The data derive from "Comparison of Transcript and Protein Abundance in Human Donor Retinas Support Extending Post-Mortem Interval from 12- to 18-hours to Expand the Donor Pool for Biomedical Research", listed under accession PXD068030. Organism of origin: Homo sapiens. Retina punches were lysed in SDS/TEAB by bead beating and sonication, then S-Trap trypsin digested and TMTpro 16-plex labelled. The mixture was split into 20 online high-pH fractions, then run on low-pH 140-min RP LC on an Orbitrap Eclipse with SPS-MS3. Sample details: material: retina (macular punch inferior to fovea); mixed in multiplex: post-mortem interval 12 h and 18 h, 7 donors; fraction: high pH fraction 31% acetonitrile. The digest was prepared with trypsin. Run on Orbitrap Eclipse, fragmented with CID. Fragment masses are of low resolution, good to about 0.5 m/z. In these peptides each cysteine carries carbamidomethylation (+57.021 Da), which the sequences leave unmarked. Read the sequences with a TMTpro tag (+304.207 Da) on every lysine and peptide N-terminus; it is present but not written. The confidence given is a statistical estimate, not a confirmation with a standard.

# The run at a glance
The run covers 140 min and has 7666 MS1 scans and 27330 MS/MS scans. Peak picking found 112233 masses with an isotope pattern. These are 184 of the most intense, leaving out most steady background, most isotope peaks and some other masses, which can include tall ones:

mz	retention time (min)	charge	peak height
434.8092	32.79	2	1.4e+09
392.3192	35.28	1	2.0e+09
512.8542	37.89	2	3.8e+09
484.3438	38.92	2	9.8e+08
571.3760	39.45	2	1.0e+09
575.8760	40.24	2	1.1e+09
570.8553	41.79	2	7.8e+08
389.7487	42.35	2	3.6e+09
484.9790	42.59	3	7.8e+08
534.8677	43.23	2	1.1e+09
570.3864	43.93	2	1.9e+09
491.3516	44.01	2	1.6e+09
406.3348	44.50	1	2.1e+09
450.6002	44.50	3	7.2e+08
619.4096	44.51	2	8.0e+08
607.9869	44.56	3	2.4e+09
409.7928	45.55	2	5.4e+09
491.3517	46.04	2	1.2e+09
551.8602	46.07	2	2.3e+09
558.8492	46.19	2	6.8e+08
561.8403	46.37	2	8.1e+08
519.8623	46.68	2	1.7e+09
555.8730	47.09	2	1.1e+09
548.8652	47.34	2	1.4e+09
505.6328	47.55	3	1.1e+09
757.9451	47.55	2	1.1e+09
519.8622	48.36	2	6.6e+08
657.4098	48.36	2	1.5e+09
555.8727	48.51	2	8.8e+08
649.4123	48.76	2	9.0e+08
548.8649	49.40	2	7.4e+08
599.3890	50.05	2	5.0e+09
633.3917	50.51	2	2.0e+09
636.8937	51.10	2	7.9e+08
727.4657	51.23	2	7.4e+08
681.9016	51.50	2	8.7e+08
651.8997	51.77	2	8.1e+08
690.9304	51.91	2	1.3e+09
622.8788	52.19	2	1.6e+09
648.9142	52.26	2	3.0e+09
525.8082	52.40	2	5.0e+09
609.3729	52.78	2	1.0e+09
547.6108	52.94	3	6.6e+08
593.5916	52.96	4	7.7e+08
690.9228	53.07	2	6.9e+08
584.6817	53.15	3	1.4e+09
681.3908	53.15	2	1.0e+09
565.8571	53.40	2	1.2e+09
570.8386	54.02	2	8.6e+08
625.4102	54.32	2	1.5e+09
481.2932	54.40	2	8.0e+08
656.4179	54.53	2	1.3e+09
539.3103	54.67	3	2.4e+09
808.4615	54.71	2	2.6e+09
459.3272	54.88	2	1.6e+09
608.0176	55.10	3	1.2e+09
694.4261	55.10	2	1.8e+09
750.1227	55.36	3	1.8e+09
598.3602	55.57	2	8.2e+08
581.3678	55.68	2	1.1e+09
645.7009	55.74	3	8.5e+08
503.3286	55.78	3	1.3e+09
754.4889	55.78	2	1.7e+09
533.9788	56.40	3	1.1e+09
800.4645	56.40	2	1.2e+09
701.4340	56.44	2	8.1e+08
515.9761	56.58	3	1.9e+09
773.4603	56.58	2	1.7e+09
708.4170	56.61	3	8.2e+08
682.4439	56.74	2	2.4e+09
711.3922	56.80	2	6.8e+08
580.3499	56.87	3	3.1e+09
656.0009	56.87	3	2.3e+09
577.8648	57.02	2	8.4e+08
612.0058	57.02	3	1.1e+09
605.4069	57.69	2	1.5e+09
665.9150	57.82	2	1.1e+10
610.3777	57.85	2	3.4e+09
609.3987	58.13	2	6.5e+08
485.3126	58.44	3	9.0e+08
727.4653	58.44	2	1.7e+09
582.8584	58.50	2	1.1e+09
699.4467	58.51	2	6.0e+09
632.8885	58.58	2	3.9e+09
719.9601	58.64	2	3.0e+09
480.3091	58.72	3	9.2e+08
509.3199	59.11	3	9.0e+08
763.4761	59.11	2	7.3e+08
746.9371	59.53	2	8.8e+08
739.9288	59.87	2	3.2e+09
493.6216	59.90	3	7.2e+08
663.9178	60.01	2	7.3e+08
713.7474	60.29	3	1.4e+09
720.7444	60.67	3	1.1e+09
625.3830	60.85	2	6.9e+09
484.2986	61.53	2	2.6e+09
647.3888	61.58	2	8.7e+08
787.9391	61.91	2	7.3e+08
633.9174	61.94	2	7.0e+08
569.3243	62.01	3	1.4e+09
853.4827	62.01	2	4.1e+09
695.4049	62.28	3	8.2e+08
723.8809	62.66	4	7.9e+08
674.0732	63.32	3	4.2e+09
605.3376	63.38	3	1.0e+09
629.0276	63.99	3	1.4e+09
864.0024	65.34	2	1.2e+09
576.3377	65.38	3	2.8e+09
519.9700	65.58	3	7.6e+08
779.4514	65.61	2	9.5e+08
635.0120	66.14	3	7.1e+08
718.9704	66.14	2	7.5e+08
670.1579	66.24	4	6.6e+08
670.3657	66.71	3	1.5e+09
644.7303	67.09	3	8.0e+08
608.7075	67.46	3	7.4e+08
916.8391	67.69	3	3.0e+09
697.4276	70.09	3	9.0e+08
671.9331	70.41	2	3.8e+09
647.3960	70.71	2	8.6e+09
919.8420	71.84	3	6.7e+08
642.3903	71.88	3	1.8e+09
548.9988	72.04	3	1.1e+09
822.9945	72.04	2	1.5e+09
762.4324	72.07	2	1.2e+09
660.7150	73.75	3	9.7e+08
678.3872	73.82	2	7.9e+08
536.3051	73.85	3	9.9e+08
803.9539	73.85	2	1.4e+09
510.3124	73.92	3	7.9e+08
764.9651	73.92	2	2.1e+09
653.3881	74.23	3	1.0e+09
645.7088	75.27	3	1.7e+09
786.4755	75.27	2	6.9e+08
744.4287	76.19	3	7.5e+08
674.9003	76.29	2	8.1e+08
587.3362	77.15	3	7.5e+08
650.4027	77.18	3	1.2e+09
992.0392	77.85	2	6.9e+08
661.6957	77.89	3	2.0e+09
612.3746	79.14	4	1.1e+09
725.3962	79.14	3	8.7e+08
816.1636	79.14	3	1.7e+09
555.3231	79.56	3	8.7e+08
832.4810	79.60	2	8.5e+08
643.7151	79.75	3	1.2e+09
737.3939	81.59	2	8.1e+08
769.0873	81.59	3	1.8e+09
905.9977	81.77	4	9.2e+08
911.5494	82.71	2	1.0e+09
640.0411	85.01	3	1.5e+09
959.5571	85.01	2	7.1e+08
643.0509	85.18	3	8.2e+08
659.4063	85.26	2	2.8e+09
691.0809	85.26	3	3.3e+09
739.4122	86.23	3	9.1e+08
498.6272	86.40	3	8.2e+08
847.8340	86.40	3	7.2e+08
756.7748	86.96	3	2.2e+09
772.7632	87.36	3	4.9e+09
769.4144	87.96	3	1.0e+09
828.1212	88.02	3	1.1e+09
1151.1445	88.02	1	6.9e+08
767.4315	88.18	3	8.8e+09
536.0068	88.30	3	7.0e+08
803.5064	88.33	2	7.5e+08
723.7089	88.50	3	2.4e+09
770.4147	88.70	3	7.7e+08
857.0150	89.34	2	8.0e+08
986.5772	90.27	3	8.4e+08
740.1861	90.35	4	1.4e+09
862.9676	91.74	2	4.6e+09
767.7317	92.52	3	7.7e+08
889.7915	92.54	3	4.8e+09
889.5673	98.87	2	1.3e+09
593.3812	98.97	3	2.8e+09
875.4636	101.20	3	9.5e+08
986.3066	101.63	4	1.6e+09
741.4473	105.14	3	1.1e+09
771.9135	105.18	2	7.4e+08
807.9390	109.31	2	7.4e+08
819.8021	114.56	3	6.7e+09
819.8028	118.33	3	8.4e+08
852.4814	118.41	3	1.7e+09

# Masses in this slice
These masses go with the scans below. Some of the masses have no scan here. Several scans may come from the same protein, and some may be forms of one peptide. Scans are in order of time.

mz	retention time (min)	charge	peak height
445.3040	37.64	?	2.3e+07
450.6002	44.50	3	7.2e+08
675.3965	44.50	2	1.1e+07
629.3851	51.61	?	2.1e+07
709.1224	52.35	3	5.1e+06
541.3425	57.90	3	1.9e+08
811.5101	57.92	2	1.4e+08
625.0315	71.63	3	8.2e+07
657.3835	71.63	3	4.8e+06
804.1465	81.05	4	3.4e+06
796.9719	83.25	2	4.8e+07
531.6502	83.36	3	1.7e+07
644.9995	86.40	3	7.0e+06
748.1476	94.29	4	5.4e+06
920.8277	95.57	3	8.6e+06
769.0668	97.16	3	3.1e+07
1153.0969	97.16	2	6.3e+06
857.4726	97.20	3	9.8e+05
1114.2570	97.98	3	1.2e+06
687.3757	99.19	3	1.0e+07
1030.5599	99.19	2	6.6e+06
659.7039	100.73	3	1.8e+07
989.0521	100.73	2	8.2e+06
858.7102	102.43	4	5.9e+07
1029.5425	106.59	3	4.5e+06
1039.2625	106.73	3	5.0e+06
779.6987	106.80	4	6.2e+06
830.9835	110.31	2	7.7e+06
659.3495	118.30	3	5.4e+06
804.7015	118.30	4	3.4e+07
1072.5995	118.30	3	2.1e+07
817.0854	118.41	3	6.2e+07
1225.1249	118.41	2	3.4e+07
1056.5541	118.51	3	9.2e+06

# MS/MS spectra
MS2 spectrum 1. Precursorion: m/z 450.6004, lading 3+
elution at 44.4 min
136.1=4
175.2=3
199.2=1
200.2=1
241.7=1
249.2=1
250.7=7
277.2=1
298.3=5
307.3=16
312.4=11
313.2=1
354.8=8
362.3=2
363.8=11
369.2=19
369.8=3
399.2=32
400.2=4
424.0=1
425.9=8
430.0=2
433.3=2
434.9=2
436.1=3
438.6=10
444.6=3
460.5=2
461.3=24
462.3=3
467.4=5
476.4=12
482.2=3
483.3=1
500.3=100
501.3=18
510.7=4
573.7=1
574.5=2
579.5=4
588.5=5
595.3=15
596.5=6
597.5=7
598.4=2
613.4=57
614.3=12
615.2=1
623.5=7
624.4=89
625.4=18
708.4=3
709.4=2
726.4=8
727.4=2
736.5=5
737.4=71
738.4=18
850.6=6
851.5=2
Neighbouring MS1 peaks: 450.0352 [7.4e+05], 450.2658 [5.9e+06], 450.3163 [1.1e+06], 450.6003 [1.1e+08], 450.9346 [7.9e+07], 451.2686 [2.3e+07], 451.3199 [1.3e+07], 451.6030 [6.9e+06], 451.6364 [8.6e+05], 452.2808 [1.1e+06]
Interpreted peaks: y1 +R at 175.2 | y2 +H at 312.4 | y3 +S at 399.2 | y4 +T at 500.3 | y4++ at 250.7 | y5 +L at 613.4 | y5++ at 307.3 | y6 +L at 726.4 | y6++ at 363.8 | b1 +G at 362.3 | b2 +V at 461.3 | b3 +Y at 624.4 | b4 +L at 737.4 | b4++ at 369.2 | b5 +L at 850.6 | b5++ at 425.9 | b6++ +T at 476.4 | b8++ +SH at 588.5 | y4-H2O at 482.2 | y5-H2O at 595.3 | y6-H2O at 708.4 | b6-H2O++ at 467.4 | a2 at 433.3 | Imm-Y at 136.1 | y3 iso1 at 400.2 | b2 iso1 at 462.3 | y4 iso1 at 501.3 | y5 iso1 at 614.3 | b3 iso1 at 625.4 | y6-H2O iso1 at 709.4 | y6 iso1 at 727.4 | b4 iso1 at 738.4 | b5 iso1 at 851.5
Assignment: GVYLLTSHR (99%)
From: Retinol-binding protein 3 (RBP3, P10745)

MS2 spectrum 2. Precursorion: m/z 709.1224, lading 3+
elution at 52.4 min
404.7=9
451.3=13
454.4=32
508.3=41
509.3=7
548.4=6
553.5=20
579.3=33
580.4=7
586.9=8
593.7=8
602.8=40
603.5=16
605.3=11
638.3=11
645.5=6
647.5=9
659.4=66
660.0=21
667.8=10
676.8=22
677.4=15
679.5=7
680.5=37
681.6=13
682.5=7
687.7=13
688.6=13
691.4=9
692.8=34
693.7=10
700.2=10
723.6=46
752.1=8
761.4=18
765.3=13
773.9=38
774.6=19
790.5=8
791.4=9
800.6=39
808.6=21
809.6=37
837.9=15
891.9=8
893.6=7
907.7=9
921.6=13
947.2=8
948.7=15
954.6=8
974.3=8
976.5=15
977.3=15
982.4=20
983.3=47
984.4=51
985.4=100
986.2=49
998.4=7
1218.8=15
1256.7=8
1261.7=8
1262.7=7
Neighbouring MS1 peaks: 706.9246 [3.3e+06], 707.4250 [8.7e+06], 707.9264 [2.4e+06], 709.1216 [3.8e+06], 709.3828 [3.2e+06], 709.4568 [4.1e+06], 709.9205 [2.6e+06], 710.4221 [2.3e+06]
Interpreted peaks: y1 +K at 451.3 | y2 +G at 508.3 | y3 +A at 579.3 | y4 +T at 680.5 | y6 +LQ at 921.6 | y9 +PTV at 1218.8 | b3 +AKV at 907.7 | b3++ at 454.4 | b5++ +PT at 553.5 | b6++ +V at 602.8 | b8++ +LQ at 723.6 | b9++ +T at 773.9 | b10++ +A at 809.6 | b11++ +G at 837.9 | b10-H2O++ at 800.6 | y5++ or b2++ at 404.7 | y10++ or b7++ at 659.4 | y5-H2O or b2-H2O at 790.5 | y5-NH3 or b2-NH3 at 791.4 | b2 or y5 at 808.6 | y2 iso1 at 509.3 | y3 iso1 at 580.4 | y4 iso1 at 681.6
Assignment: AKVPTVLQTAGK (99%)
From: Retinol-binding protein 3 (RBP3, P10745)

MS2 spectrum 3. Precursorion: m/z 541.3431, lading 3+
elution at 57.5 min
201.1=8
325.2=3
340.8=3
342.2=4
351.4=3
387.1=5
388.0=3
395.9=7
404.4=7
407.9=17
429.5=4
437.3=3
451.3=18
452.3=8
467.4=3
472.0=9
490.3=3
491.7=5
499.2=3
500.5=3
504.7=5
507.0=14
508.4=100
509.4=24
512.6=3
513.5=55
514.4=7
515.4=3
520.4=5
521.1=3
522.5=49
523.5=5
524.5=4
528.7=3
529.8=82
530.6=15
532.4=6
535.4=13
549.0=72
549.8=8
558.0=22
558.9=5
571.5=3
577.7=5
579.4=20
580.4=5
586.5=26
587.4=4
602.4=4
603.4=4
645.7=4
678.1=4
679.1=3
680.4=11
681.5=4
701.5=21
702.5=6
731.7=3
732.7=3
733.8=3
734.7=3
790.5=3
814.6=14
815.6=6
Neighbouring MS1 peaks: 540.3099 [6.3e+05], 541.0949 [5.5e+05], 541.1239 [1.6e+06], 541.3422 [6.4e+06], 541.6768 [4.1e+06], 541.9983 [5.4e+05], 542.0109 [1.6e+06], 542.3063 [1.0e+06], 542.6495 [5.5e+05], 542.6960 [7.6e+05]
Against scan 2, this peptide measures about 503.34 Da lighter. Shared peaks include that scan's y1, y2, y3 and y4. Shifted by that mass, divided by the ion's charge: scan 2's b8++ to 472.0 (b6++ here), b9++ to 522.5 (b7++ here), b10++ to 558.0 (b8++ here), b11++ to 586.5 (b9++ here).
Interpreted peaks: y1 +K at 451.3 | y2 +G at 508.4 | y3 +A at 579.4 | y4 +T at 680.4 | b3 +VPT at 602.4 | b4 +V at 701.5 | b5 +L at 814.6 | b5++ at 407.9 | b6++ +Q at 472.0 | b7++ +T at 522.5 | b8++ +A at 558.0 | b9++ +G at 586.5 | y2-H2O at 490.3 | b7-H2O++ at 513.5 | b8-H2O++ at 549.0 | p-H2O+++ at 535.4 | y2 iso1 at 509.4 | y3 iso1 at 580.4 | y4 iso1 at 681.5 | b4 iso1 at 702.5 | b5 iso1 at 815.6
Assignment: VPTVLQTAGK (99%)
From: Retinol-binding protein 3 (RBP3, P10745)

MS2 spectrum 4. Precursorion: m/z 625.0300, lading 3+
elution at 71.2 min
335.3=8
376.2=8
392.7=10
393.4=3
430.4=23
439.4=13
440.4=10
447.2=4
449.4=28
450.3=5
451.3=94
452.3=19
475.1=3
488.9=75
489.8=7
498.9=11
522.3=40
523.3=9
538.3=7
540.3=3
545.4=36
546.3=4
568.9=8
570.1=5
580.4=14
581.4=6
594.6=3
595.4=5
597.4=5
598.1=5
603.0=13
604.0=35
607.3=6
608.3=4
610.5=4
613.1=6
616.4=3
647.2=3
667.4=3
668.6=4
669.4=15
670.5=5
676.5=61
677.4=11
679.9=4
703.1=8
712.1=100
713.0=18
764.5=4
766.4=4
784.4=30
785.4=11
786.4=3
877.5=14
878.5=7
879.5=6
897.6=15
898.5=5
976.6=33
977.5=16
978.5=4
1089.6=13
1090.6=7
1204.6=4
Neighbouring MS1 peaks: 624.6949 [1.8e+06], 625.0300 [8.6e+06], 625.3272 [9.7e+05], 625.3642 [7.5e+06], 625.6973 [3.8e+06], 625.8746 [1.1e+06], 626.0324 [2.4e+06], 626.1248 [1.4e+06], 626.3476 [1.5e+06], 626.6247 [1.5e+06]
Interpreted peaks: y1 +K at 451.3 | y2 +A at 522.3 | y3 +M[Oxidation] at 669.4 | y3++ at 335.3 | y4 +D at 784.4 | y4++ at 392.7 | y5 +L at 897.6 | y5++ at 449.4 | y6++ +V at 498.9 | b2 +FQ at 580.4 | b4 +PS at 764.5 | b5 +L at 877.5 | b5++ at 439.4 | b6 +V at 976.6 | b6++ at 488.9 | b7 +L at 1089.6 | b7++ at 545.4 | b8 +D at 1204.6 | b8++ at 603.0 | b9++ +M[Oxidation] at 676.5 | b10++ +A at 712.1 | y4-H2O at 766.4 | b5-H2O++ at 430.4 | b9-H2O++ at 667.4 | y2 iso1 at 523.3 | b2 iso1 at 581.4 | y3 iso1 at 670.5 | y4 iso1 at 785.4 | b5 iso1 at 878.5 | y5 iso1 at 898.5 | b6 iso1 at 977.5 | b7 iso1 at 1090.6
Assignment: FQPSLVLDM[Oxidation]AK (99%)
From: Retinol-binding protein 3 (RBP3, P10745)

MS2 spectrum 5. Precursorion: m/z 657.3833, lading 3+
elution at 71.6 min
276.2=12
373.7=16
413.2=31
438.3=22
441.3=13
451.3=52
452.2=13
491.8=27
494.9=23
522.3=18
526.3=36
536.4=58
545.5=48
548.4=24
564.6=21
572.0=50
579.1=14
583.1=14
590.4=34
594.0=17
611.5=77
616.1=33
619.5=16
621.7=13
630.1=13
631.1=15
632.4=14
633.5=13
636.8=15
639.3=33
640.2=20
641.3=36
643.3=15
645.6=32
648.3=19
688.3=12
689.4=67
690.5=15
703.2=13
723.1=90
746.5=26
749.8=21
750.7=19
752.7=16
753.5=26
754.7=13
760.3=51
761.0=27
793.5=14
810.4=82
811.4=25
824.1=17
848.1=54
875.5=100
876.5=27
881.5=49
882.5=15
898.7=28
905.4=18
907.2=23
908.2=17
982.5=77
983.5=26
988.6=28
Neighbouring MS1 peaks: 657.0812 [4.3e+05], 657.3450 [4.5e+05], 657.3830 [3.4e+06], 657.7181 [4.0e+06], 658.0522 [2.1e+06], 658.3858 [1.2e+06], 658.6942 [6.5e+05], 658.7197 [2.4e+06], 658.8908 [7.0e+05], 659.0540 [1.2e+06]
Interpreted peaks: y2 +TR at 276.2 | y3 +H at 413.2 | y4 +L at 526.3 | y5 +L at 639.3 | y6 +N at 753.5 | y7 +G at 810.4 | y8 +A at 881.5 | y8++ at 441.3 | y9 +T at 982.5 | y9++ at 491.8 | y10++ +I at 548.4 | y12++ +GE at 641.3 | b3 +ATL at 590.4 | b4 +V at 689.4 | b5 +G at 746.5 | b6 +E at 875.5 | b7 +I at 988.6 | b8++ +T at 545.5 | b12++ at 723.1 | b14++ +LH at 848.1 | b15++ +T at 898.7 | b8-H2O++ at 536.4 | b9-H2O++ at 572.0 | b4 iso1 at 690.5 | y7 iso1 at 811.4 | b6 iso1 at 876.5 | y8 iso1 at 882.5 | y9 iso1 at 983.5
Assignment: ATLVGEITAGNLLHTR (99%)
From: Retinol-binding protein 3 (RBP3, P10745)

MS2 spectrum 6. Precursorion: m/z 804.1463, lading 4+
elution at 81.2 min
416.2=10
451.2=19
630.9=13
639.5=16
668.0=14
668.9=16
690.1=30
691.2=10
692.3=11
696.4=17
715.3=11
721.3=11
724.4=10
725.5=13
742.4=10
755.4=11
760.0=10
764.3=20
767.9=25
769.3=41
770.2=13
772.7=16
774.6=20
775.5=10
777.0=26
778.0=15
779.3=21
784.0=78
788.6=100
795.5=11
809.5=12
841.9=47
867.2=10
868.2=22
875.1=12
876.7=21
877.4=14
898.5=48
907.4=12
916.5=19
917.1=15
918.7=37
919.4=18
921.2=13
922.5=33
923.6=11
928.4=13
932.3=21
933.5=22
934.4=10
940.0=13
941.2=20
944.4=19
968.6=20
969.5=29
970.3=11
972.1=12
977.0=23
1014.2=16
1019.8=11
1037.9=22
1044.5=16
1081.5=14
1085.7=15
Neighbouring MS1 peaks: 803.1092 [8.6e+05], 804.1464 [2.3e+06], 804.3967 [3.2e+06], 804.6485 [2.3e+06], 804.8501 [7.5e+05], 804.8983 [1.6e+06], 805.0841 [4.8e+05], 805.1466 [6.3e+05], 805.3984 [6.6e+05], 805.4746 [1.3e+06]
Interpreted peaks: y3 +LQR at 416.2 | y7 at 907.4 | y8 +H at 1044.5 | y16++ at 875.1 | y17++ +S at 918.7 | b3 +DLY at 696.4 | b4 +I at 809.5 | b5 +L at 922.5 | b8++ +MSH at 639.5 | b9++ +T at 690.1 | b14++ at 876.7 | b15++ +E at 941.2 | b18++ +AFA at 1085.7 | b5 iso1 at 923.6
Assignment: DLYILMSHTSGSAAEAFAHTM[Oxidation]QDLQR (99%)
From: Retinol-binding protein 3 (RBP3, P10745)

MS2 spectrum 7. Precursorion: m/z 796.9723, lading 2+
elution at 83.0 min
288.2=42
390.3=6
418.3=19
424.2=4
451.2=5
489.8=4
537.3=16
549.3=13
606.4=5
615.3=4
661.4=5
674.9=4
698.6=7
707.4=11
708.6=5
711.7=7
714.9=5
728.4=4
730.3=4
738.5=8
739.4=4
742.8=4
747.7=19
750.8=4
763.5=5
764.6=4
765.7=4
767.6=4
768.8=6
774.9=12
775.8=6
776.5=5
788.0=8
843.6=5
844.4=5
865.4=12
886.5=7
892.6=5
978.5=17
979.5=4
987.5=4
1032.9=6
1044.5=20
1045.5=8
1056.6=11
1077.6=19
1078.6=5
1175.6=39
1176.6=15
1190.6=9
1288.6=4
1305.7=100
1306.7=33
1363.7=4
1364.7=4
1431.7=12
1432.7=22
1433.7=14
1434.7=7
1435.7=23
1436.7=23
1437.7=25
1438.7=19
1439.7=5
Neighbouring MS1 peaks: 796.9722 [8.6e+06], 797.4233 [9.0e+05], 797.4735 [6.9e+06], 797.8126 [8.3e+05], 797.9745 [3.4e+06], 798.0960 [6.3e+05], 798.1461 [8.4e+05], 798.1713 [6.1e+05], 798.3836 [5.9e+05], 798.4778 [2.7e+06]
Interpreted peaks: y2 +LR at 288.2 | y5 +VLD at 615.3 | y6 +L at 728.4 | y8 +SA at 886.5 | y9 +T at 987.5 | y10 +G at 1044.5 | y11 +M at 1175.6 | b1 +L at 418.3 | b2 +M at 549.3 | b3 +G at 606.4 | b4 +T at 707.4 | b6 +SA at 865.4 | b7 +L at 978.5 | b8 +V at 1077.6 | b9 +L at 1190.6 | b10 +D at 1305.7 | b5-H2O at 776.5 | b10-NH3 at 1288.6 | a1 at 390.3 | p-H2O++ at 788.0 | b7 iso1 at 979.5 | y10 iso1 at 1045.5 | b8 iso1 at 1078.6 | y11 iso1 at 1176.6 | b10 iso1 at 1306.7
Assignment: LMGTSALVLDLR (99%)
From: Retinol-binding protein 3 (RBP3, P10745)

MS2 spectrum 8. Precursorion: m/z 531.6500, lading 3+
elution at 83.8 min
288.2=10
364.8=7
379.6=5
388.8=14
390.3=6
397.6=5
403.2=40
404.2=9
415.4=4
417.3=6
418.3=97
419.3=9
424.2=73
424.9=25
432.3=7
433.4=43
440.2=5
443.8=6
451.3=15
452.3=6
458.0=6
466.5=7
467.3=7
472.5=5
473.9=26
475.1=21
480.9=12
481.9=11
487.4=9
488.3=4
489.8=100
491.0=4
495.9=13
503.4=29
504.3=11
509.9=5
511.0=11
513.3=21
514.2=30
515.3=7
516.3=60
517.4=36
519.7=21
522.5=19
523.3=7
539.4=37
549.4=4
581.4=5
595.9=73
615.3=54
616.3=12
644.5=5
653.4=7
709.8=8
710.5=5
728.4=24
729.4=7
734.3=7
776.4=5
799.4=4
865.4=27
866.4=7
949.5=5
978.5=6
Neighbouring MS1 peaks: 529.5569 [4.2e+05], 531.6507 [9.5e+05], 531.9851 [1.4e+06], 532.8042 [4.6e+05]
The same neutral mass as scan 7, at another charge. Recurring here: scan 7's b1, b2, b6, b7, y2, y5 and y6.
Interpreted peaks: y2 +LR at 288.2 | y3 +D at 403.2 | y4 +L at 516.3 | y5 +V at 615.3 | y6 +L at 728.4 | y6++ at 364.8 | y7 +A at 799.4 | y8++ +S at 443.8 | b1 +L at 418.3 | b2 +M at 549.4 | b6 at 865.4 | b6++ at 433.4 | b7 +L at 978.5 | b7++ at 489.8 | b8++ +V at 539.4 | b9++ +L at 595.9 | b10++ +D at 653.4 | b11++ +L at 709.8 | b5-H2O at 776.4 | b6-H2O++ at 424.2 | b7-H2O++ at 480.9 | a1 at 390.3 | y3 iso1 at 404.2 | b1 iso1 at 419.3 | y5 iso1 at 616.3 | y6 iso1 at 729.4 | b6 iso1 at 866.4
Assignment: LMGTSALVLDLR (99%)
From: Retinol-binding protein 3 (RBP3, P10745)

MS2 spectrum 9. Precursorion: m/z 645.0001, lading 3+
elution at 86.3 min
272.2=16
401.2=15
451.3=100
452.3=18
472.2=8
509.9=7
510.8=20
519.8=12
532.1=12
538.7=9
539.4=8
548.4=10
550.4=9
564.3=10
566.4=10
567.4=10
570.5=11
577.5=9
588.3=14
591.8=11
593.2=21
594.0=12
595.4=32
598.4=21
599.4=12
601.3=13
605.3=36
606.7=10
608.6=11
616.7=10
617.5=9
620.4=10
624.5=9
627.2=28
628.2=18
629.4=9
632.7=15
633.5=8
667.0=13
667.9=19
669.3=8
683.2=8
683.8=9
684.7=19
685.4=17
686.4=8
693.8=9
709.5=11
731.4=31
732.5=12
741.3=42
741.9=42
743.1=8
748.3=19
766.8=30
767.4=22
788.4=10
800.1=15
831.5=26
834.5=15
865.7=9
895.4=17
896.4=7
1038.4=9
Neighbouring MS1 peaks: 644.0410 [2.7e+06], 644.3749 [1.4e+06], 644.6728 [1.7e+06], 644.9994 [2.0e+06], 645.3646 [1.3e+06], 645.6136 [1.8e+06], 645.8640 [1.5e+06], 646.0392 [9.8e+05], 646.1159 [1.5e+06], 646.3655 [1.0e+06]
Interpreted peaks: y2 +PR at 272.2 | y3 +E at 401.2 | y4 +A at 472.2 | y5 +E at 601.3 | y6 +F at 748.3 | y7 +F at 895.4 | b4 at 788.4 | b6++ +SY at 519.8 | b8++ +FF at 667.0 | b9++ +E at 731.4 | b11++ +AE at 831.5 | b10++ or y12++ at 766.8 | y7 iso1 at 896.4
Assignment: PLLCSYFFEAEPR (90%)
From: Retinol-binding protein 3 (RBP3, P10745)

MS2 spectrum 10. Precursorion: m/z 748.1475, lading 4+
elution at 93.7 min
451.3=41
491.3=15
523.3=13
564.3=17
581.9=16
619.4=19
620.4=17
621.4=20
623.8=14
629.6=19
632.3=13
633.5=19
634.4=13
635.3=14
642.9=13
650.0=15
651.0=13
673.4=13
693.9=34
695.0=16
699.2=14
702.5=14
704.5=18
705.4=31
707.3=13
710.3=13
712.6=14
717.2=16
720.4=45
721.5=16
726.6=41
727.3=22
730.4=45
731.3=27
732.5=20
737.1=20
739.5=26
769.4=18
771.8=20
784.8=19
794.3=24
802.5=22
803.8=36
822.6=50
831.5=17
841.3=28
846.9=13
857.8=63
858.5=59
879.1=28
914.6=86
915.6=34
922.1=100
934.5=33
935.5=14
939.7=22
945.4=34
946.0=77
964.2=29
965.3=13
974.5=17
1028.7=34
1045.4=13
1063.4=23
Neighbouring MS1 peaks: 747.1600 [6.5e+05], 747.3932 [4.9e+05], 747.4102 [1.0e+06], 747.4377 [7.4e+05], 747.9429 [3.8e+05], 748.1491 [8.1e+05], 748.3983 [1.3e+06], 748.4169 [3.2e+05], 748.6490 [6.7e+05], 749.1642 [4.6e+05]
Interpreted peaks: y9 at 934.5 | y10 +E at 1063.4 | y14++ at 702.5 | y16++ +SL at 802.5 | b3 +AQE at 633.5 | b6 +VLE at 974.5 | b9++ +FHQ at 693.9 | b12++ +SLG at 822.6 | b14++ +AL at 914.6 | b15++ +V at 964.2 | b16++ +E at 1028.7 | b20+++ at 803.8 | b23+++ +LLE at 922.1 | y5-H2O at 564.3 | y9 iso1 at 935.5
Assignment: AQEVLEFHQSLGALVEGTGHLLEAH (99%)
From: Retinol-binding protein 3 (RBP3, P10745)

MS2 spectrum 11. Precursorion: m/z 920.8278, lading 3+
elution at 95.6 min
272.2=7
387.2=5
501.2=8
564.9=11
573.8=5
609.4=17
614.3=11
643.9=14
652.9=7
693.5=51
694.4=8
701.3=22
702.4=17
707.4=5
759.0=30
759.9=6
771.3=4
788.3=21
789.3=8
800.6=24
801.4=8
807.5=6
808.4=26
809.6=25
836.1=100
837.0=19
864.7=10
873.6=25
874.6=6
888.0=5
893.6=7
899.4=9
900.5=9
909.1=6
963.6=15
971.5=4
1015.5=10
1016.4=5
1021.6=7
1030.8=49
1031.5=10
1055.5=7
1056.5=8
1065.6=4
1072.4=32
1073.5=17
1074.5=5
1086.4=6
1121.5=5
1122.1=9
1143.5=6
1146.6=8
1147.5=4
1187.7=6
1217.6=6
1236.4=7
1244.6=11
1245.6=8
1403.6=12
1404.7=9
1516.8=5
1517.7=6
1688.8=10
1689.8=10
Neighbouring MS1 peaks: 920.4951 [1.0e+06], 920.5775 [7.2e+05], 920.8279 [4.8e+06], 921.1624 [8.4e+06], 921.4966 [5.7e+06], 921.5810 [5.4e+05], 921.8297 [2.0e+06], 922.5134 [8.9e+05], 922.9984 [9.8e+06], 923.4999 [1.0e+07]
Interpreted peaks: y2 +PR at 272.2 | y3 +D at 387.2 | y4 +N at 501.2 | y5 +L at 614.3 | y6 +S at 701.3 | y7 +S at 788.3 | y9 +VQ at 1015.5 | y10 +G at 1072.4 | y11 +A at 1143.5 | y12 +T at 1244.6 | b4 at 707.4 | b8 at 1146.6 | b8++ at 573.8 | b9 +A at 1217.6 | b9++ at 609.4 | b11 +SV at 1403.6 | b12 +L at 1516.8 | b12++ at 759.0 | b14 +TA at 1688.8 | b15++ +G at 873.6 | b18++ +VQS at 1030.8 | b21++ +SLN at 1187.7 | y7-NH3 at 771.3 | y8-NH3 at 899.4 | y10-NH3 at 1055.5 | b11-H2O++ at 693.5 | b13-H2O++ at 800.6 | b14-H2O++ at 836.1 | b18-H2O++ at 1021.6 | b20-H2O++ at 1121.5 | y17++ or b15-H2O++ at 864.7 | y7 iso1 at 789.3 | y10 iso1 at 1073.5 | b8 iso1 at 1147.5 | y12 iso1 at 1245.6 | b11 iso1 at 1404.7 | b12 iso1 at 1517.7 | b14 iso1 at 1689.8
Assignment: SISDPQTLASVLTAGVQSSLNDPR (99%)
From: Retinol-binding protein 3 (RBP3, P10745)

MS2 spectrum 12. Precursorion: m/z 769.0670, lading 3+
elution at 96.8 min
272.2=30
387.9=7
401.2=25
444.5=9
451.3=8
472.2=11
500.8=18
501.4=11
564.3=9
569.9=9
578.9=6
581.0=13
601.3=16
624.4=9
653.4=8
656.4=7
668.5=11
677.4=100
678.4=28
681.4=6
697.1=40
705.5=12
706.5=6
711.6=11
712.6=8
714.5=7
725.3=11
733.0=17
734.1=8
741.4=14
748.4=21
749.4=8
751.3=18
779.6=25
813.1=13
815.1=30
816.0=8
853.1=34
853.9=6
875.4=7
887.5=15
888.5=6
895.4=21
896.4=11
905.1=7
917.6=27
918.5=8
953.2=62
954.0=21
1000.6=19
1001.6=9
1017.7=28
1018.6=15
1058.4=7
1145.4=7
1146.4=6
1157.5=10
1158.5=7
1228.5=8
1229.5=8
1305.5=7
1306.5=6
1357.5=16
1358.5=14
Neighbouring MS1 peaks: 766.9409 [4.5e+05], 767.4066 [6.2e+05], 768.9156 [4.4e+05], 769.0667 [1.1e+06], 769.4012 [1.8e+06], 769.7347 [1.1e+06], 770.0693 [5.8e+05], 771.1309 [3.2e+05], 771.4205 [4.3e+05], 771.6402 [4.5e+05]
Against scan 9, the neutral mass is about 372.20 Da heavier. The peaks in common include scan 9's y2, y3, y4, y5, y6 and y7. Moved by the same mass, divided by the ion's charge: that scan's b8++ to 853.1 (b12++ here), b9++ to 917.6 (b13++ here), b11++ to 1017.7 (b15++ here).
Interpreted peaks: y2 +PR at 272.2 | y3 +E at 401.2 | y4 +A at 472.2 | y5 +E at 601.3 | y6 +F at 748.4 | y7 +F at 895.4 | y8 +Y at 1058.4 | y9 +S at 1145.4 | y10 +C at 1305.5 | y10++ at 653.4 | y13++ +PLL at 815.1 | b3 +STA at 564.3 | b4 +I at 677.4 | b6 +PL at 887.5 | b7 +L at 1000.6 | b8++ +C at 581.0 | b9++ +S at 624.4 | b11++ +YF at 779.6 | b12++ +F at 853.1 | b13++ +E at 917.6 | b14++ +A at 953.2 | b15++ +E at 1017.7 | b10-H2O++ at 697.1 | b4 iso1 at 678.4 | y6 iso1 at 749.4 | b6 iso1 at 888.5 | y7 iso1 at 896.4 | b7 iso1 at 1001.6 | y9 iso1 at 1146.4 | y10 iso1 at 1306.5
Assignment: STAIPLLCSYFFEAEPR (99%)
From: Retinol-binding protein 3 (RBP3, P10745)

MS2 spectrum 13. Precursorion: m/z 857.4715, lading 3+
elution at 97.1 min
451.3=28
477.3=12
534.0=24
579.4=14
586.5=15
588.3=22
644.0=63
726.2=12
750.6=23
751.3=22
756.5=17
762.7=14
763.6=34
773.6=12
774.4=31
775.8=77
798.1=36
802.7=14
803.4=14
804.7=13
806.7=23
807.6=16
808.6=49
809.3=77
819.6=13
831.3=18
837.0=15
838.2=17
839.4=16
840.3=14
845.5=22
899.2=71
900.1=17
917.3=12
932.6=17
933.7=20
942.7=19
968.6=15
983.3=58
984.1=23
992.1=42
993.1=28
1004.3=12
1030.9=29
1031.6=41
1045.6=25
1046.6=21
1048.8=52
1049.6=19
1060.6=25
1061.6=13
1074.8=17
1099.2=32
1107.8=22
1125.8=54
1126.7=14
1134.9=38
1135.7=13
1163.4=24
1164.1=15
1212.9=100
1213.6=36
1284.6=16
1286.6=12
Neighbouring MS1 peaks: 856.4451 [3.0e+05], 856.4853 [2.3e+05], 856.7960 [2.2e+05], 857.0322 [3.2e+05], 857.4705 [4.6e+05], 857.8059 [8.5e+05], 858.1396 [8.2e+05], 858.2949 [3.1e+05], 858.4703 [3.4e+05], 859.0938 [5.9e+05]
Interpreted peaks: y6 at 588.3 | y8 +SV at 774.4 | y9 +A at 845.5 | y13 at 1284.6 | b8++ at 586.5 | b9 +D at 1286.6 | b9++ at 644.0 | b14++ at 899.2 | b15++ +S at 942.7 | b16++ +V at 992.1 | b17++ +L at 1048.8 | b18++ +T at 1099.2 | b19++ +A at 1134.9 | b20++ +G at 1163.4 | b21++ +V at 1212.9 | b12-H2O++ at 798.1 | b15-H2O++ at 933.7 | b16-H2O++ at 983.3 | b19-H2O++ at 1125.8 | b11++ or y8-H2O at 756.5
Assignment: SHEILSISDPQTLASVLTAGVQ (99%)
From: Retinol-binding protein 3 (RBP3, P10745)

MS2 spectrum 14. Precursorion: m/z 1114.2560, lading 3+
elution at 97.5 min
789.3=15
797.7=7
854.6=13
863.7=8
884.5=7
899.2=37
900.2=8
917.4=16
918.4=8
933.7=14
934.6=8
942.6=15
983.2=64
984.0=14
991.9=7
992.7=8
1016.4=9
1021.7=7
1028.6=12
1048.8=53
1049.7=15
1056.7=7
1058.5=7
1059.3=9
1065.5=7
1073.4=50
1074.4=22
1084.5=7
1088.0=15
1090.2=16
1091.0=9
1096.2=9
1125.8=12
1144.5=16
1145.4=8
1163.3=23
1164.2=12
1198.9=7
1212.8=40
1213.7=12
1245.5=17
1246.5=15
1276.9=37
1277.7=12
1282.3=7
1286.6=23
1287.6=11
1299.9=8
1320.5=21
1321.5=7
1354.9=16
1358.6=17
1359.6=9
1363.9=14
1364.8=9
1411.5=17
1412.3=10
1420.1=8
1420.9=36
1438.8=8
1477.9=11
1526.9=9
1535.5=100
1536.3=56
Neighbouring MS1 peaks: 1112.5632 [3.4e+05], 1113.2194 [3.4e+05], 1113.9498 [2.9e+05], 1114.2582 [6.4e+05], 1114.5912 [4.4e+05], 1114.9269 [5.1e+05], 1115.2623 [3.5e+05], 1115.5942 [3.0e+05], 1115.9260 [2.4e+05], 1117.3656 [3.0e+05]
Compared with scan 11, this peptide measures about 580.28 Da heavier. Moved by the same mass, divided by the ion's charge: that scan's b9++ to 899.2 (b14++ here), b12++ to 1048.8 (b17++ here), b15++ to 1163.3 (b20++ here), b18++ to 1320.5 (b23++ here), b21++ to 1477.9 (b26++ here).
Interpreted peaks: y7 at 789.3 | y8 +Q at 917.4 | y9 +V at 1016.4 | y10 +G at 1073.4 | y11 +A at 1144.5 | y12 +T at 1245.5 | y13 +L at 1358.6 | b5 at 884.5 | b7 +SI at 1084.5 | b9 +SD at 1286.6 | b14++ at 899.2 | b15++ +S at 942.6 | b16++ +V at 991.9 | b17++ +L at 1048.8 | b20++ +TAG at 1163.3 | b21++ +V at 1212.8 | b22++ +Q at 1276.9 | b23++ +S at 1320.5 | b24++ +S at 1363.9 | b26++ +LN[Deamidated] at 1477.9 | b27++ +D at 1535.5 | b15-H2O++ at 933.7 | b16-H2O++ at 983.2 | b18-H2O++ at 1090.2 | b19-H2O++ at 1125.8 | b24-H2O++ at 1354.9 | a7 at 1056.7 | y8 iso1 at 918.4 | y10 iso1 at 1074.4 | y11 iso1 at 1145.4 | y12 iso1 at 1246.5 | b9 iso1 at 1287.6 | y13 iso1 at 1359.6
Assignment: SHEILSISDPQTLASVLTAGVQSSLN[Deamidated]DPR (90%)
From: Retinol-binding protein 3 (RBP3, P10745)

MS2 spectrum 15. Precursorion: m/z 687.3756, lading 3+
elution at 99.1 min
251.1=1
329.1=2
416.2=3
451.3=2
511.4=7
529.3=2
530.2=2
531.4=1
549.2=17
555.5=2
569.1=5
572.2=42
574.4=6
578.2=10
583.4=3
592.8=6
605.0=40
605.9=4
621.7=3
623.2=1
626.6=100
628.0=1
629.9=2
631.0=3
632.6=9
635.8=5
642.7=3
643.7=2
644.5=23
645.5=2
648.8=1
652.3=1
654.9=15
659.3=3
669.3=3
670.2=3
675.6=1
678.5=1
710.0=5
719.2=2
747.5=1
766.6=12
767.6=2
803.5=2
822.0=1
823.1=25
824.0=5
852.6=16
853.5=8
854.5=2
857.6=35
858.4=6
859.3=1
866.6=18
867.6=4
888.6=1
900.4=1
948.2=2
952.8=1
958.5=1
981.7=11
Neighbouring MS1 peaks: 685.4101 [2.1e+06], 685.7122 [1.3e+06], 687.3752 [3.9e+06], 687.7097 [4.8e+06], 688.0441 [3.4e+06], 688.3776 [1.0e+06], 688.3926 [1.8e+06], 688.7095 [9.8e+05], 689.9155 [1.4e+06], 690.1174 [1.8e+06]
Interpreted peaks: y2 +YF at 329.1 | y3 +S at 416.2 | y4 +L at 529.3 | y7 +PLL at 852.6 | b10++ at 605.0 | b12++ +PL at 710.0 | b13++ +L at 766.6 | b14++ +L at 823.1 | b15++ +S at 866.6 | b11-H2O++ at 644.5 | b15-H2O++ at 857.6 | y7 iso1 at 853.5
Assignment: HNPGGPSSAVPLLLSYF (99%)
From: Retinol-binding protein 3 (RBP3, P10745)

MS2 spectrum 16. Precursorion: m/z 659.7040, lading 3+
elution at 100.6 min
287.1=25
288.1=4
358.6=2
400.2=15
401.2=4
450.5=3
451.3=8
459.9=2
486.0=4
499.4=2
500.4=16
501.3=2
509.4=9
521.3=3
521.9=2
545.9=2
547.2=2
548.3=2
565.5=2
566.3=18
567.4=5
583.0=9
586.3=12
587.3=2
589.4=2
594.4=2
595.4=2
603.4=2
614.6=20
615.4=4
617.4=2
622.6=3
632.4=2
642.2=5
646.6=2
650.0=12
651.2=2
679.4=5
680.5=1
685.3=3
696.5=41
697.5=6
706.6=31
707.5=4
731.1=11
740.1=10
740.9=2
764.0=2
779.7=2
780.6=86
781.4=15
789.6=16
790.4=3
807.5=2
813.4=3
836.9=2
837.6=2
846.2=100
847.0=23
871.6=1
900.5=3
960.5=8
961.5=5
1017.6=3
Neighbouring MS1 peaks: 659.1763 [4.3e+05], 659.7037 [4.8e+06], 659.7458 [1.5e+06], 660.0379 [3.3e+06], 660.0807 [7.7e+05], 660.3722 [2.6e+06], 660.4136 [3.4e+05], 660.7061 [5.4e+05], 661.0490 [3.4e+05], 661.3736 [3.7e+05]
Interpreted peaks: y3 +PGN at 287.1 | y4 +L at 400.2 | y6 +SV at 586.3 | y7 +V at 685.3 | y9 +FQ at 960.5 | b3 +QAL at 617.4 | b7 at 1017.6 | b7++ at 509.4 | b8++ +F at 583.0 | b10++ +QV at 696.5 | b11++ +S at 740.1 | b12++ +V at 789.6 | b13++ +L at 846.2 | b6-H2O at 900.5 | b11-H2O++ at 731.1 | b12-H2O++ at 780.6 | y4 iso1 at 401.2 | y6 iso1 at 587.3 | y9 iso1 at 961.5
Assignment: QALVDSVFQVSVLPGN (90%)
From: Retinol-binding protein 3 (RBP3, P10745)

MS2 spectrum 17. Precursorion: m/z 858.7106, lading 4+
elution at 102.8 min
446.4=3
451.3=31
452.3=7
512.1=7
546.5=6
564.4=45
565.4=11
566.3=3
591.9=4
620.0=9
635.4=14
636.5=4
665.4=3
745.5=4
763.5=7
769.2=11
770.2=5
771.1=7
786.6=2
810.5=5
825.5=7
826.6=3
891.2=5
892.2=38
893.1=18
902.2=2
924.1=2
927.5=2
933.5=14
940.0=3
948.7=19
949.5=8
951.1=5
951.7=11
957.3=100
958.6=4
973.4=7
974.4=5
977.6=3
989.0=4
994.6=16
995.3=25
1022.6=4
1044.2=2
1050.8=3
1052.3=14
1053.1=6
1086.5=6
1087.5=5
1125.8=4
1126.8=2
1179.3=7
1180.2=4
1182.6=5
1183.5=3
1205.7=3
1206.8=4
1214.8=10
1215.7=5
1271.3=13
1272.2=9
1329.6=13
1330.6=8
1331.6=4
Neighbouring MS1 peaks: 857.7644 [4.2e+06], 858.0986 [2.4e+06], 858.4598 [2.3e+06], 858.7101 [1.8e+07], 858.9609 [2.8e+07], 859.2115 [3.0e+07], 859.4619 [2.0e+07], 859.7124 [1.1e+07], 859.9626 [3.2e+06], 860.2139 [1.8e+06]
Interpreted peaks: y1 +K at 451.3 | y2 +I at 564.4 | y3 +A at 635.4 | y4 +Q at 763.5 | y11++ at 769.2 | y12++ +L at 825.5 | y16++ at 1052.3 | y17++ +F at 1125.8 | b6 at 1022.6 | b7 +C at 1182.6 | b8 +F at 1329.6 | b12++ at 892.2 | b13++ +L at 948.7 | b18++ at 1214.8 | b19++ +I at 1271.3 | a6 or y15-H2O++ at 994.6 | y1 iso1 at 452.3 | y2 iso1 at 565.4 | y3 iso1 at 636.5 | b7 iso1 at 1183.5 | b8 iso1 at 1330.6
Assignment: VLLDNYCFPENLLGM[Oxidation]QEAIQQAIK (90%)
From: Retinol-binding protein 3 (RBP3, P10745)

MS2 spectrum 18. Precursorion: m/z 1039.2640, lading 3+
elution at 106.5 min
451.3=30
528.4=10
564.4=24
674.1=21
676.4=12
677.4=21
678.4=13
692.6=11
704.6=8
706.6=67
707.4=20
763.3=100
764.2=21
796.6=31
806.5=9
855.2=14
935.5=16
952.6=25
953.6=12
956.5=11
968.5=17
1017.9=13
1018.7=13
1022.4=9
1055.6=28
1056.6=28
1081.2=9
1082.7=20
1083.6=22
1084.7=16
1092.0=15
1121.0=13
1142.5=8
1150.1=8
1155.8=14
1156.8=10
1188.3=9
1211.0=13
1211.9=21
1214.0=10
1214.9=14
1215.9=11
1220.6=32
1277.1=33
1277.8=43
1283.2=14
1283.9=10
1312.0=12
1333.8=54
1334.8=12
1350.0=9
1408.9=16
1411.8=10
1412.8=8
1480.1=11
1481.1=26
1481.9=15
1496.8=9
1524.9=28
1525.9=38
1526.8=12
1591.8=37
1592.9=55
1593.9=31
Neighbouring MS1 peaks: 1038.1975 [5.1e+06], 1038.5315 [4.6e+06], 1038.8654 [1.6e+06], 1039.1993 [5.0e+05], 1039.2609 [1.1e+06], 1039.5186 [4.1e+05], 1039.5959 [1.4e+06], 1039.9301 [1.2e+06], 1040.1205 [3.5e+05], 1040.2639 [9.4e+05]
Interpreted peaks: y1 +K at 451.3 | y2 +I at 564.4 | y3 +L at 677.4 | y4 +E at 806.5 | y5 +E at 935.5 | y6 +F at 1082.7 | y9++ +PEV at 704.6 | y11 +PS at 1591.8 | y11++ at 796.6 | y19++ at 1214.0 | b6 at 956.5 | b7 +V at 1055.6 | b7++ at 528.4 | b10 +PMQ at 1411.8 | b10++ at 706.6 | b11 +I at 1524.9 | b11++ at 763.3 | b13++ +PS at 855.2 | b15++ +PE at 968.5 | b16++ +V at 1017.9 | b18++ +FE at 1155.8 | b19++ +E at 1220.6 | b20++ +L at 1277.1 | b10 iso1 at 1412.8
Assignment: DRIPGIVPMQIPSPEVFEELIK (99%)
From: Retinol-binding protein 3 (RBP3, P10745)

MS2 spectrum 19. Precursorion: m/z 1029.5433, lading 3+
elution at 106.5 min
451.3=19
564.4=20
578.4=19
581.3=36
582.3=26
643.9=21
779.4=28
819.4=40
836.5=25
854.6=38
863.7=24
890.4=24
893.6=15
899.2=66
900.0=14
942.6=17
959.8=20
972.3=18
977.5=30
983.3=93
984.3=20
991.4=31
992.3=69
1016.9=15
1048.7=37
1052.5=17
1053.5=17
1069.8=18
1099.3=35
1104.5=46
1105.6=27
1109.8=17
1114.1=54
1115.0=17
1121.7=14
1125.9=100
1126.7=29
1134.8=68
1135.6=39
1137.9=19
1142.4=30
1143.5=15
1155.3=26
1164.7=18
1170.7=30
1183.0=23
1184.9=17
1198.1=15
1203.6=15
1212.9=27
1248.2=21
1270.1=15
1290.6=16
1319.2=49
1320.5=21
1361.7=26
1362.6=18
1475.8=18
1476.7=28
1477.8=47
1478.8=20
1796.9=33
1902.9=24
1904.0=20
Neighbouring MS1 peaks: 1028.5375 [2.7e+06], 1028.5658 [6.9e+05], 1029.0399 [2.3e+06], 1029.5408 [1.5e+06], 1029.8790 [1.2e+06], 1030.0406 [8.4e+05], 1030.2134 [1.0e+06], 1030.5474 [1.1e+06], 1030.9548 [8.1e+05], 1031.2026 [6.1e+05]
Against scan 13, this peptide measures about 516.22 Da heavier. Recurring here: scan 13's b9++, b14++, b15++, b16++, b17++, b18++, b19++ and b21++. Moved by the same mass: that scan's y6 to 1104.5 (y11 here), y8 to 1290.6 (y13 here), y9 to 1361.7 (y14 here).
Interpreted peaks: y8 at 819.4 | y9 +A at 890.4 | y10 +T at 991.4 | y11 +L at 1104.5 | y12 +V at 1203.6 | y13 +S at 1290.6 | y14 +A at 1361.7 | b9++ at 643.9 | b13++ at 863.7 | b14 +A at 1796.9 | b14++ at 899.2 | b15++ +S at 942.6 | b16++ +V at 992.3 | b17++ +L at 1048.7 | b18++ +T at 1099.3 | b19++ +A at 1134.8 | b21++ +GV at 1212.9 | b23++ +QS at 1320.5 | b13-H2O++ at 854.6 | b19-H2O++ at 1125.9 | y11 iso1 at 1105.6 | y14 iso1 at 1362.6
Assignment: SHEILSISDPQTLASVLTAGVQSSLND (90%)
From: Retinol-binding protein 3 (RBP3, P10745)

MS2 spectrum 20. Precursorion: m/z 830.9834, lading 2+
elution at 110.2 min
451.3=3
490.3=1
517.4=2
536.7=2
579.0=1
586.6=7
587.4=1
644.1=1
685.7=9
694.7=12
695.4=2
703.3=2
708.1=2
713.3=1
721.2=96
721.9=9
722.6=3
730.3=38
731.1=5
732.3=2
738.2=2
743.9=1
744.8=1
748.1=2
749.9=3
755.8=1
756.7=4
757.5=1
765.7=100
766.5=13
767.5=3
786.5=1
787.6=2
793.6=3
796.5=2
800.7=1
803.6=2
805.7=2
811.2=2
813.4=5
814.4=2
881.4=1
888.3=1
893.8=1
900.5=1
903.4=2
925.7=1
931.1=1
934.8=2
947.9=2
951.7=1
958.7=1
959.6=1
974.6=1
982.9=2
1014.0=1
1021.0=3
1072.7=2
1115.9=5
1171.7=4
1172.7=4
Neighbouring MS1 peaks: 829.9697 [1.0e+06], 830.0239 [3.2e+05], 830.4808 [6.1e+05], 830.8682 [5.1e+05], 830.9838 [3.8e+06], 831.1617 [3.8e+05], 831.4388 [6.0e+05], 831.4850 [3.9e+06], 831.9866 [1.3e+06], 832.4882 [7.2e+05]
Interpreted peaks: b2 +LV at 517.4 | b7 at 1171.7
Assignment: LVWQQLVDTAAL (75%)
From: Retinol-binding protein 3 (RBP3, P10745), if the peptide is right

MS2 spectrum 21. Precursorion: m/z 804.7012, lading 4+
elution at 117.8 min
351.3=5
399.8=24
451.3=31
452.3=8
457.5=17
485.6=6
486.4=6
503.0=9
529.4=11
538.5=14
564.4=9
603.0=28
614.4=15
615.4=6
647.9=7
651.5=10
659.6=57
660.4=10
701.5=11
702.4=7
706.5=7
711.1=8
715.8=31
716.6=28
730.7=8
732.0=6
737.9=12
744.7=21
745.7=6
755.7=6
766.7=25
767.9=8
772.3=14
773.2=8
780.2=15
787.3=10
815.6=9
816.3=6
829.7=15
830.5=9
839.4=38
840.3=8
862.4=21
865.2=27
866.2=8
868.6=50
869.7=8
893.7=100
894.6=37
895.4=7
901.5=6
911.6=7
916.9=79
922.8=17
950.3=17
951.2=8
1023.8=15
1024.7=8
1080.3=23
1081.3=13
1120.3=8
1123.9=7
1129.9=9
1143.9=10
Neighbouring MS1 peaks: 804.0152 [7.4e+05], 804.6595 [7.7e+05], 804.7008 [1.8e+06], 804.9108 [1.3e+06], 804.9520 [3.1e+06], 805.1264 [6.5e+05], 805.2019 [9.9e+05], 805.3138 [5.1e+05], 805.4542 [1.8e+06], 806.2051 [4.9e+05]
Interpreted peaks: y1 +K at 451.3 | y2 +L at 564.4 | y3 +H at 701.5 | y3++ at 351.3 | y4++ +P at 399.8 | y5++ +D at 457.5 | y9++ at 651.5 | y12++ +DLQ at 829.7 | y13++ +A at 865.2 | y14++ +G at 893.7 | y15++ +L at 950.3 | b10++ at 659.6 | b12++ +LG at 744.7 | b13++ +A at 780.2 | b17++ at 1023.8 | b18++ +L at 1080.3 | b19++ +S at 1123.9 | y10++ or b11++ at 715.8 | y1 iso1 at 452.3
Assignment: VTSEVALAEILGADLQMLSGDPHLK (99%)
From: Retinol-binding protein 3 (RBP3, P10745)

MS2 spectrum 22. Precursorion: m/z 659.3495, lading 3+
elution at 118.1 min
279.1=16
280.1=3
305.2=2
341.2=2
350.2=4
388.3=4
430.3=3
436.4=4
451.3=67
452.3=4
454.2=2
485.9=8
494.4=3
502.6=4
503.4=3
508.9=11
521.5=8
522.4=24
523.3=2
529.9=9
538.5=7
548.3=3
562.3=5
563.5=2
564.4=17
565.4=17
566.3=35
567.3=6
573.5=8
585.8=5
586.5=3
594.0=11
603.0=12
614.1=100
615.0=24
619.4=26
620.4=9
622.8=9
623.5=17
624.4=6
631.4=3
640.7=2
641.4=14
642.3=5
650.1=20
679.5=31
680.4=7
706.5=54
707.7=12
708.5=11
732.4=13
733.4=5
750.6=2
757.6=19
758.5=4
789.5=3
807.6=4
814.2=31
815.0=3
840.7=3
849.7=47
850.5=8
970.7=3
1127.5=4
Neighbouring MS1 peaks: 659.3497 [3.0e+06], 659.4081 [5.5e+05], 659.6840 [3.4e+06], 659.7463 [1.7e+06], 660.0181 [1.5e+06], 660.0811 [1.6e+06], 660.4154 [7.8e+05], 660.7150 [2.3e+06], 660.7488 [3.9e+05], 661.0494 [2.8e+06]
Interpreted peaks: y2 +PY at 279.1 | y3 +A at 350.2 | y5 +VL at 562.3 | y6 +G at 619.4 | y7 +L at 732.4 | b7++ at 529.9 | b8++ +S at 573.5 | b9++ +V at 622.8 | b10++ +L at 679.5 | b12++ +GV at 757.6 | b13++ +L at 814.2 | b14++ +A at 849.7 | b8-H2O at 1127.5 | b8-H2O++ at 564.4 | b9-H2O++ at 614.1 | y5 iso1 at 563.5 | y6 iso1 at 620.4 | y7 iso1 at 733.4
Assignment: FDSFADASVLGVLAPY (90%)
From: Retinol-binding protein 3 (RBP3, P10745)

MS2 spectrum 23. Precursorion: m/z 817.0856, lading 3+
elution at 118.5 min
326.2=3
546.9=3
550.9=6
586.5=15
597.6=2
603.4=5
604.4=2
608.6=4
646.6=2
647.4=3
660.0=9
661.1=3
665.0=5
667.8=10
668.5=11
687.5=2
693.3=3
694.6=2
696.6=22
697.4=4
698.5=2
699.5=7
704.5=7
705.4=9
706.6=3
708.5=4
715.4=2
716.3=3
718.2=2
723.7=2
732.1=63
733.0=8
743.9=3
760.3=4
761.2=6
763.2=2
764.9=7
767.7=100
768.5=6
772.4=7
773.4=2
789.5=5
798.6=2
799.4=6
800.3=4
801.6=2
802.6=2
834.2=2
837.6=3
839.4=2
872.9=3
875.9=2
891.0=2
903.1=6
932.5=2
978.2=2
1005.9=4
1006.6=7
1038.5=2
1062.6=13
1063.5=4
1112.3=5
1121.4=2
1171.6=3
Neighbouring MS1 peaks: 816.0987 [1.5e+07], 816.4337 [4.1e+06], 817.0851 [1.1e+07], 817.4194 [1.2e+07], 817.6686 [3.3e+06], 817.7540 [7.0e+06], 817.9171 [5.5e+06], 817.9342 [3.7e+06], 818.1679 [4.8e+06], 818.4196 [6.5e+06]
Interpreted peaks: y3 +VAH at 326.2 | y5 +FL at 586.5 | y6 +E at 715.4 | y7 +G at 772.4 | y10 +SMM at 1121.4 | y12++ +VL at 667.8 | y13++ +E at 732.1 | y16++ +PGQ at 872.9 | b4 at 705.4 | b11++ at 708.5 | b15++ at 932.5 | b17++ +FL at 1062.6 | b4-H2O at 687.5 | y7 iso1 at 773.4
Assignment: VDSVPGQEVLSMMGEFLVAH (99%)
From: Retinol-binding protein 3 (RBP3, P10745)

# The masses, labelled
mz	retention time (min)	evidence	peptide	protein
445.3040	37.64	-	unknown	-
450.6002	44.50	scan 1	GVYLLTSHR	RBP3
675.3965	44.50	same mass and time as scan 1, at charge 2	GVYLLTSHR	RBP3
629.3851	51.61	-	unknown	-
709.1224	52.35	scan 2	AKVPTVLQTAGK	RBP3
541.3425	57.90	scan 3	VPTVLQTAGK	RBP3
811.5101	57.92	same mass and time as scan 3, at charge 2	VPTVLQTAGK	RBP3
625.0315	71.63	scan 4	FQPSLVLDM[Oxidation]AK	RBP3
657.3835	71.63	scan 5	ATLVGEITAGNLLHTR	RBP3
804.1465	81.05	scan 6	DLYILMSHTSGSAAEAFAHTM[Oxidation]QDLQR	RBP3
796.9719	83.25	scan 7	LMGTSALVLDLR	RBP3
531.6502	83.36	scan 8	LMGTSALVLDLR	RBP3
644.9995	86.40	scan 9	PLLCSYFFEAEPR	RBP3
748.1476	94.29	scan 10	AQEVLEFHQSLGALVEGTGHLLEAH	RBP3
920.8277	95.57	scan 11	SISDPQTLASVLTAGVQSSLNDPR	RBP3
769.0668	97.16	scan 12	STAIPLLCSYFFEAEPR	RBP3
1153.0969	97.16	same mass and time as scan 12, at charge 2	STAIPLLCSYFFEAEPR	RBP3
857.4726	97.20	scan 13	SHEILSISDPQTLASVLTAGVQ	RBP3
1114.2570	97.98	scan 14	SHEILSISDPQTLASVLTAGVQSSLN[Deamidated]DPR	RBP3
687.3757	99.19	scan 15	HNPGGPSSAVPLLLSYF	RBP3
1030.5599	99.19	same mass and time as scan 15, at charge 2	HNPGGPSSAVPLLLSYF	RBP3
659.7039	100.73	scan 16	QALVDSVFQVSVLPGN	RBP3
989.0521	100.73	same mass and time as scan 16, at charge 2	QALVDSVFQVSVLPGN	RBP3
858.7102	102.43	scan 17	VLLDNYCFPENLLGM[Oxidation]QEAIQQAIK	RBP3
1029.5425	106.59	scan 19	SHEILSISDPQTLASVLTAGVQSSLND	RBP3
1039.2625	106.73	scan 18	DRIPGIVPMQIPSPEVFEELIK	RBP3
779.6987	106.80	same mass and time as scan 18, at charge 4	DRIPGIVPMQIPSPEVFEELIK	RBP3
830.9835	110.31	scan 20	LVWQQLVDTAAL (uncertain)	RBP3, if the peptide is right
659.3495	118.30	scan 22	FDSFADASVLGVLAPY	RBP3
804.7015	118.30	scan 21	VTSEVALAEILGADLQMLSGDPHLK	RBP3
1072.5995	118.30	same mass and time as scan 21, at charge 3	VTSEVALAEILGADLQMLSGDPHLK	RBP3
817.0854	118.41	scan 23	VDSVPGQEVLSMMGEFLVAH	RBP3
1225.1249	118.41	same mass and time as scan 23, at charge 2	VDSVPGQEVLSMMGEFLVAH	RBP3
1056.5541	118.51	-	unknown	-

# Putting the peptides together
- Scans 1, 2, 3, 4, 5, 6, 7, 8, 9, 10, 11, 12, 13, 14, 15, 16, 17, 18, 19, 21, 22 and 23: 21 peptides of Retinol-binding protein 3 (RBP3, P10745). These scans cover residues 23-86, 135-154, 159-170, 423-438, 444-459, 480-496, 536-544, 562-577, 626-650, 790-806, 839-864, 935-946, 975-999 and 1009-1030 of its 1247 residues. Scan 20 may belong here too.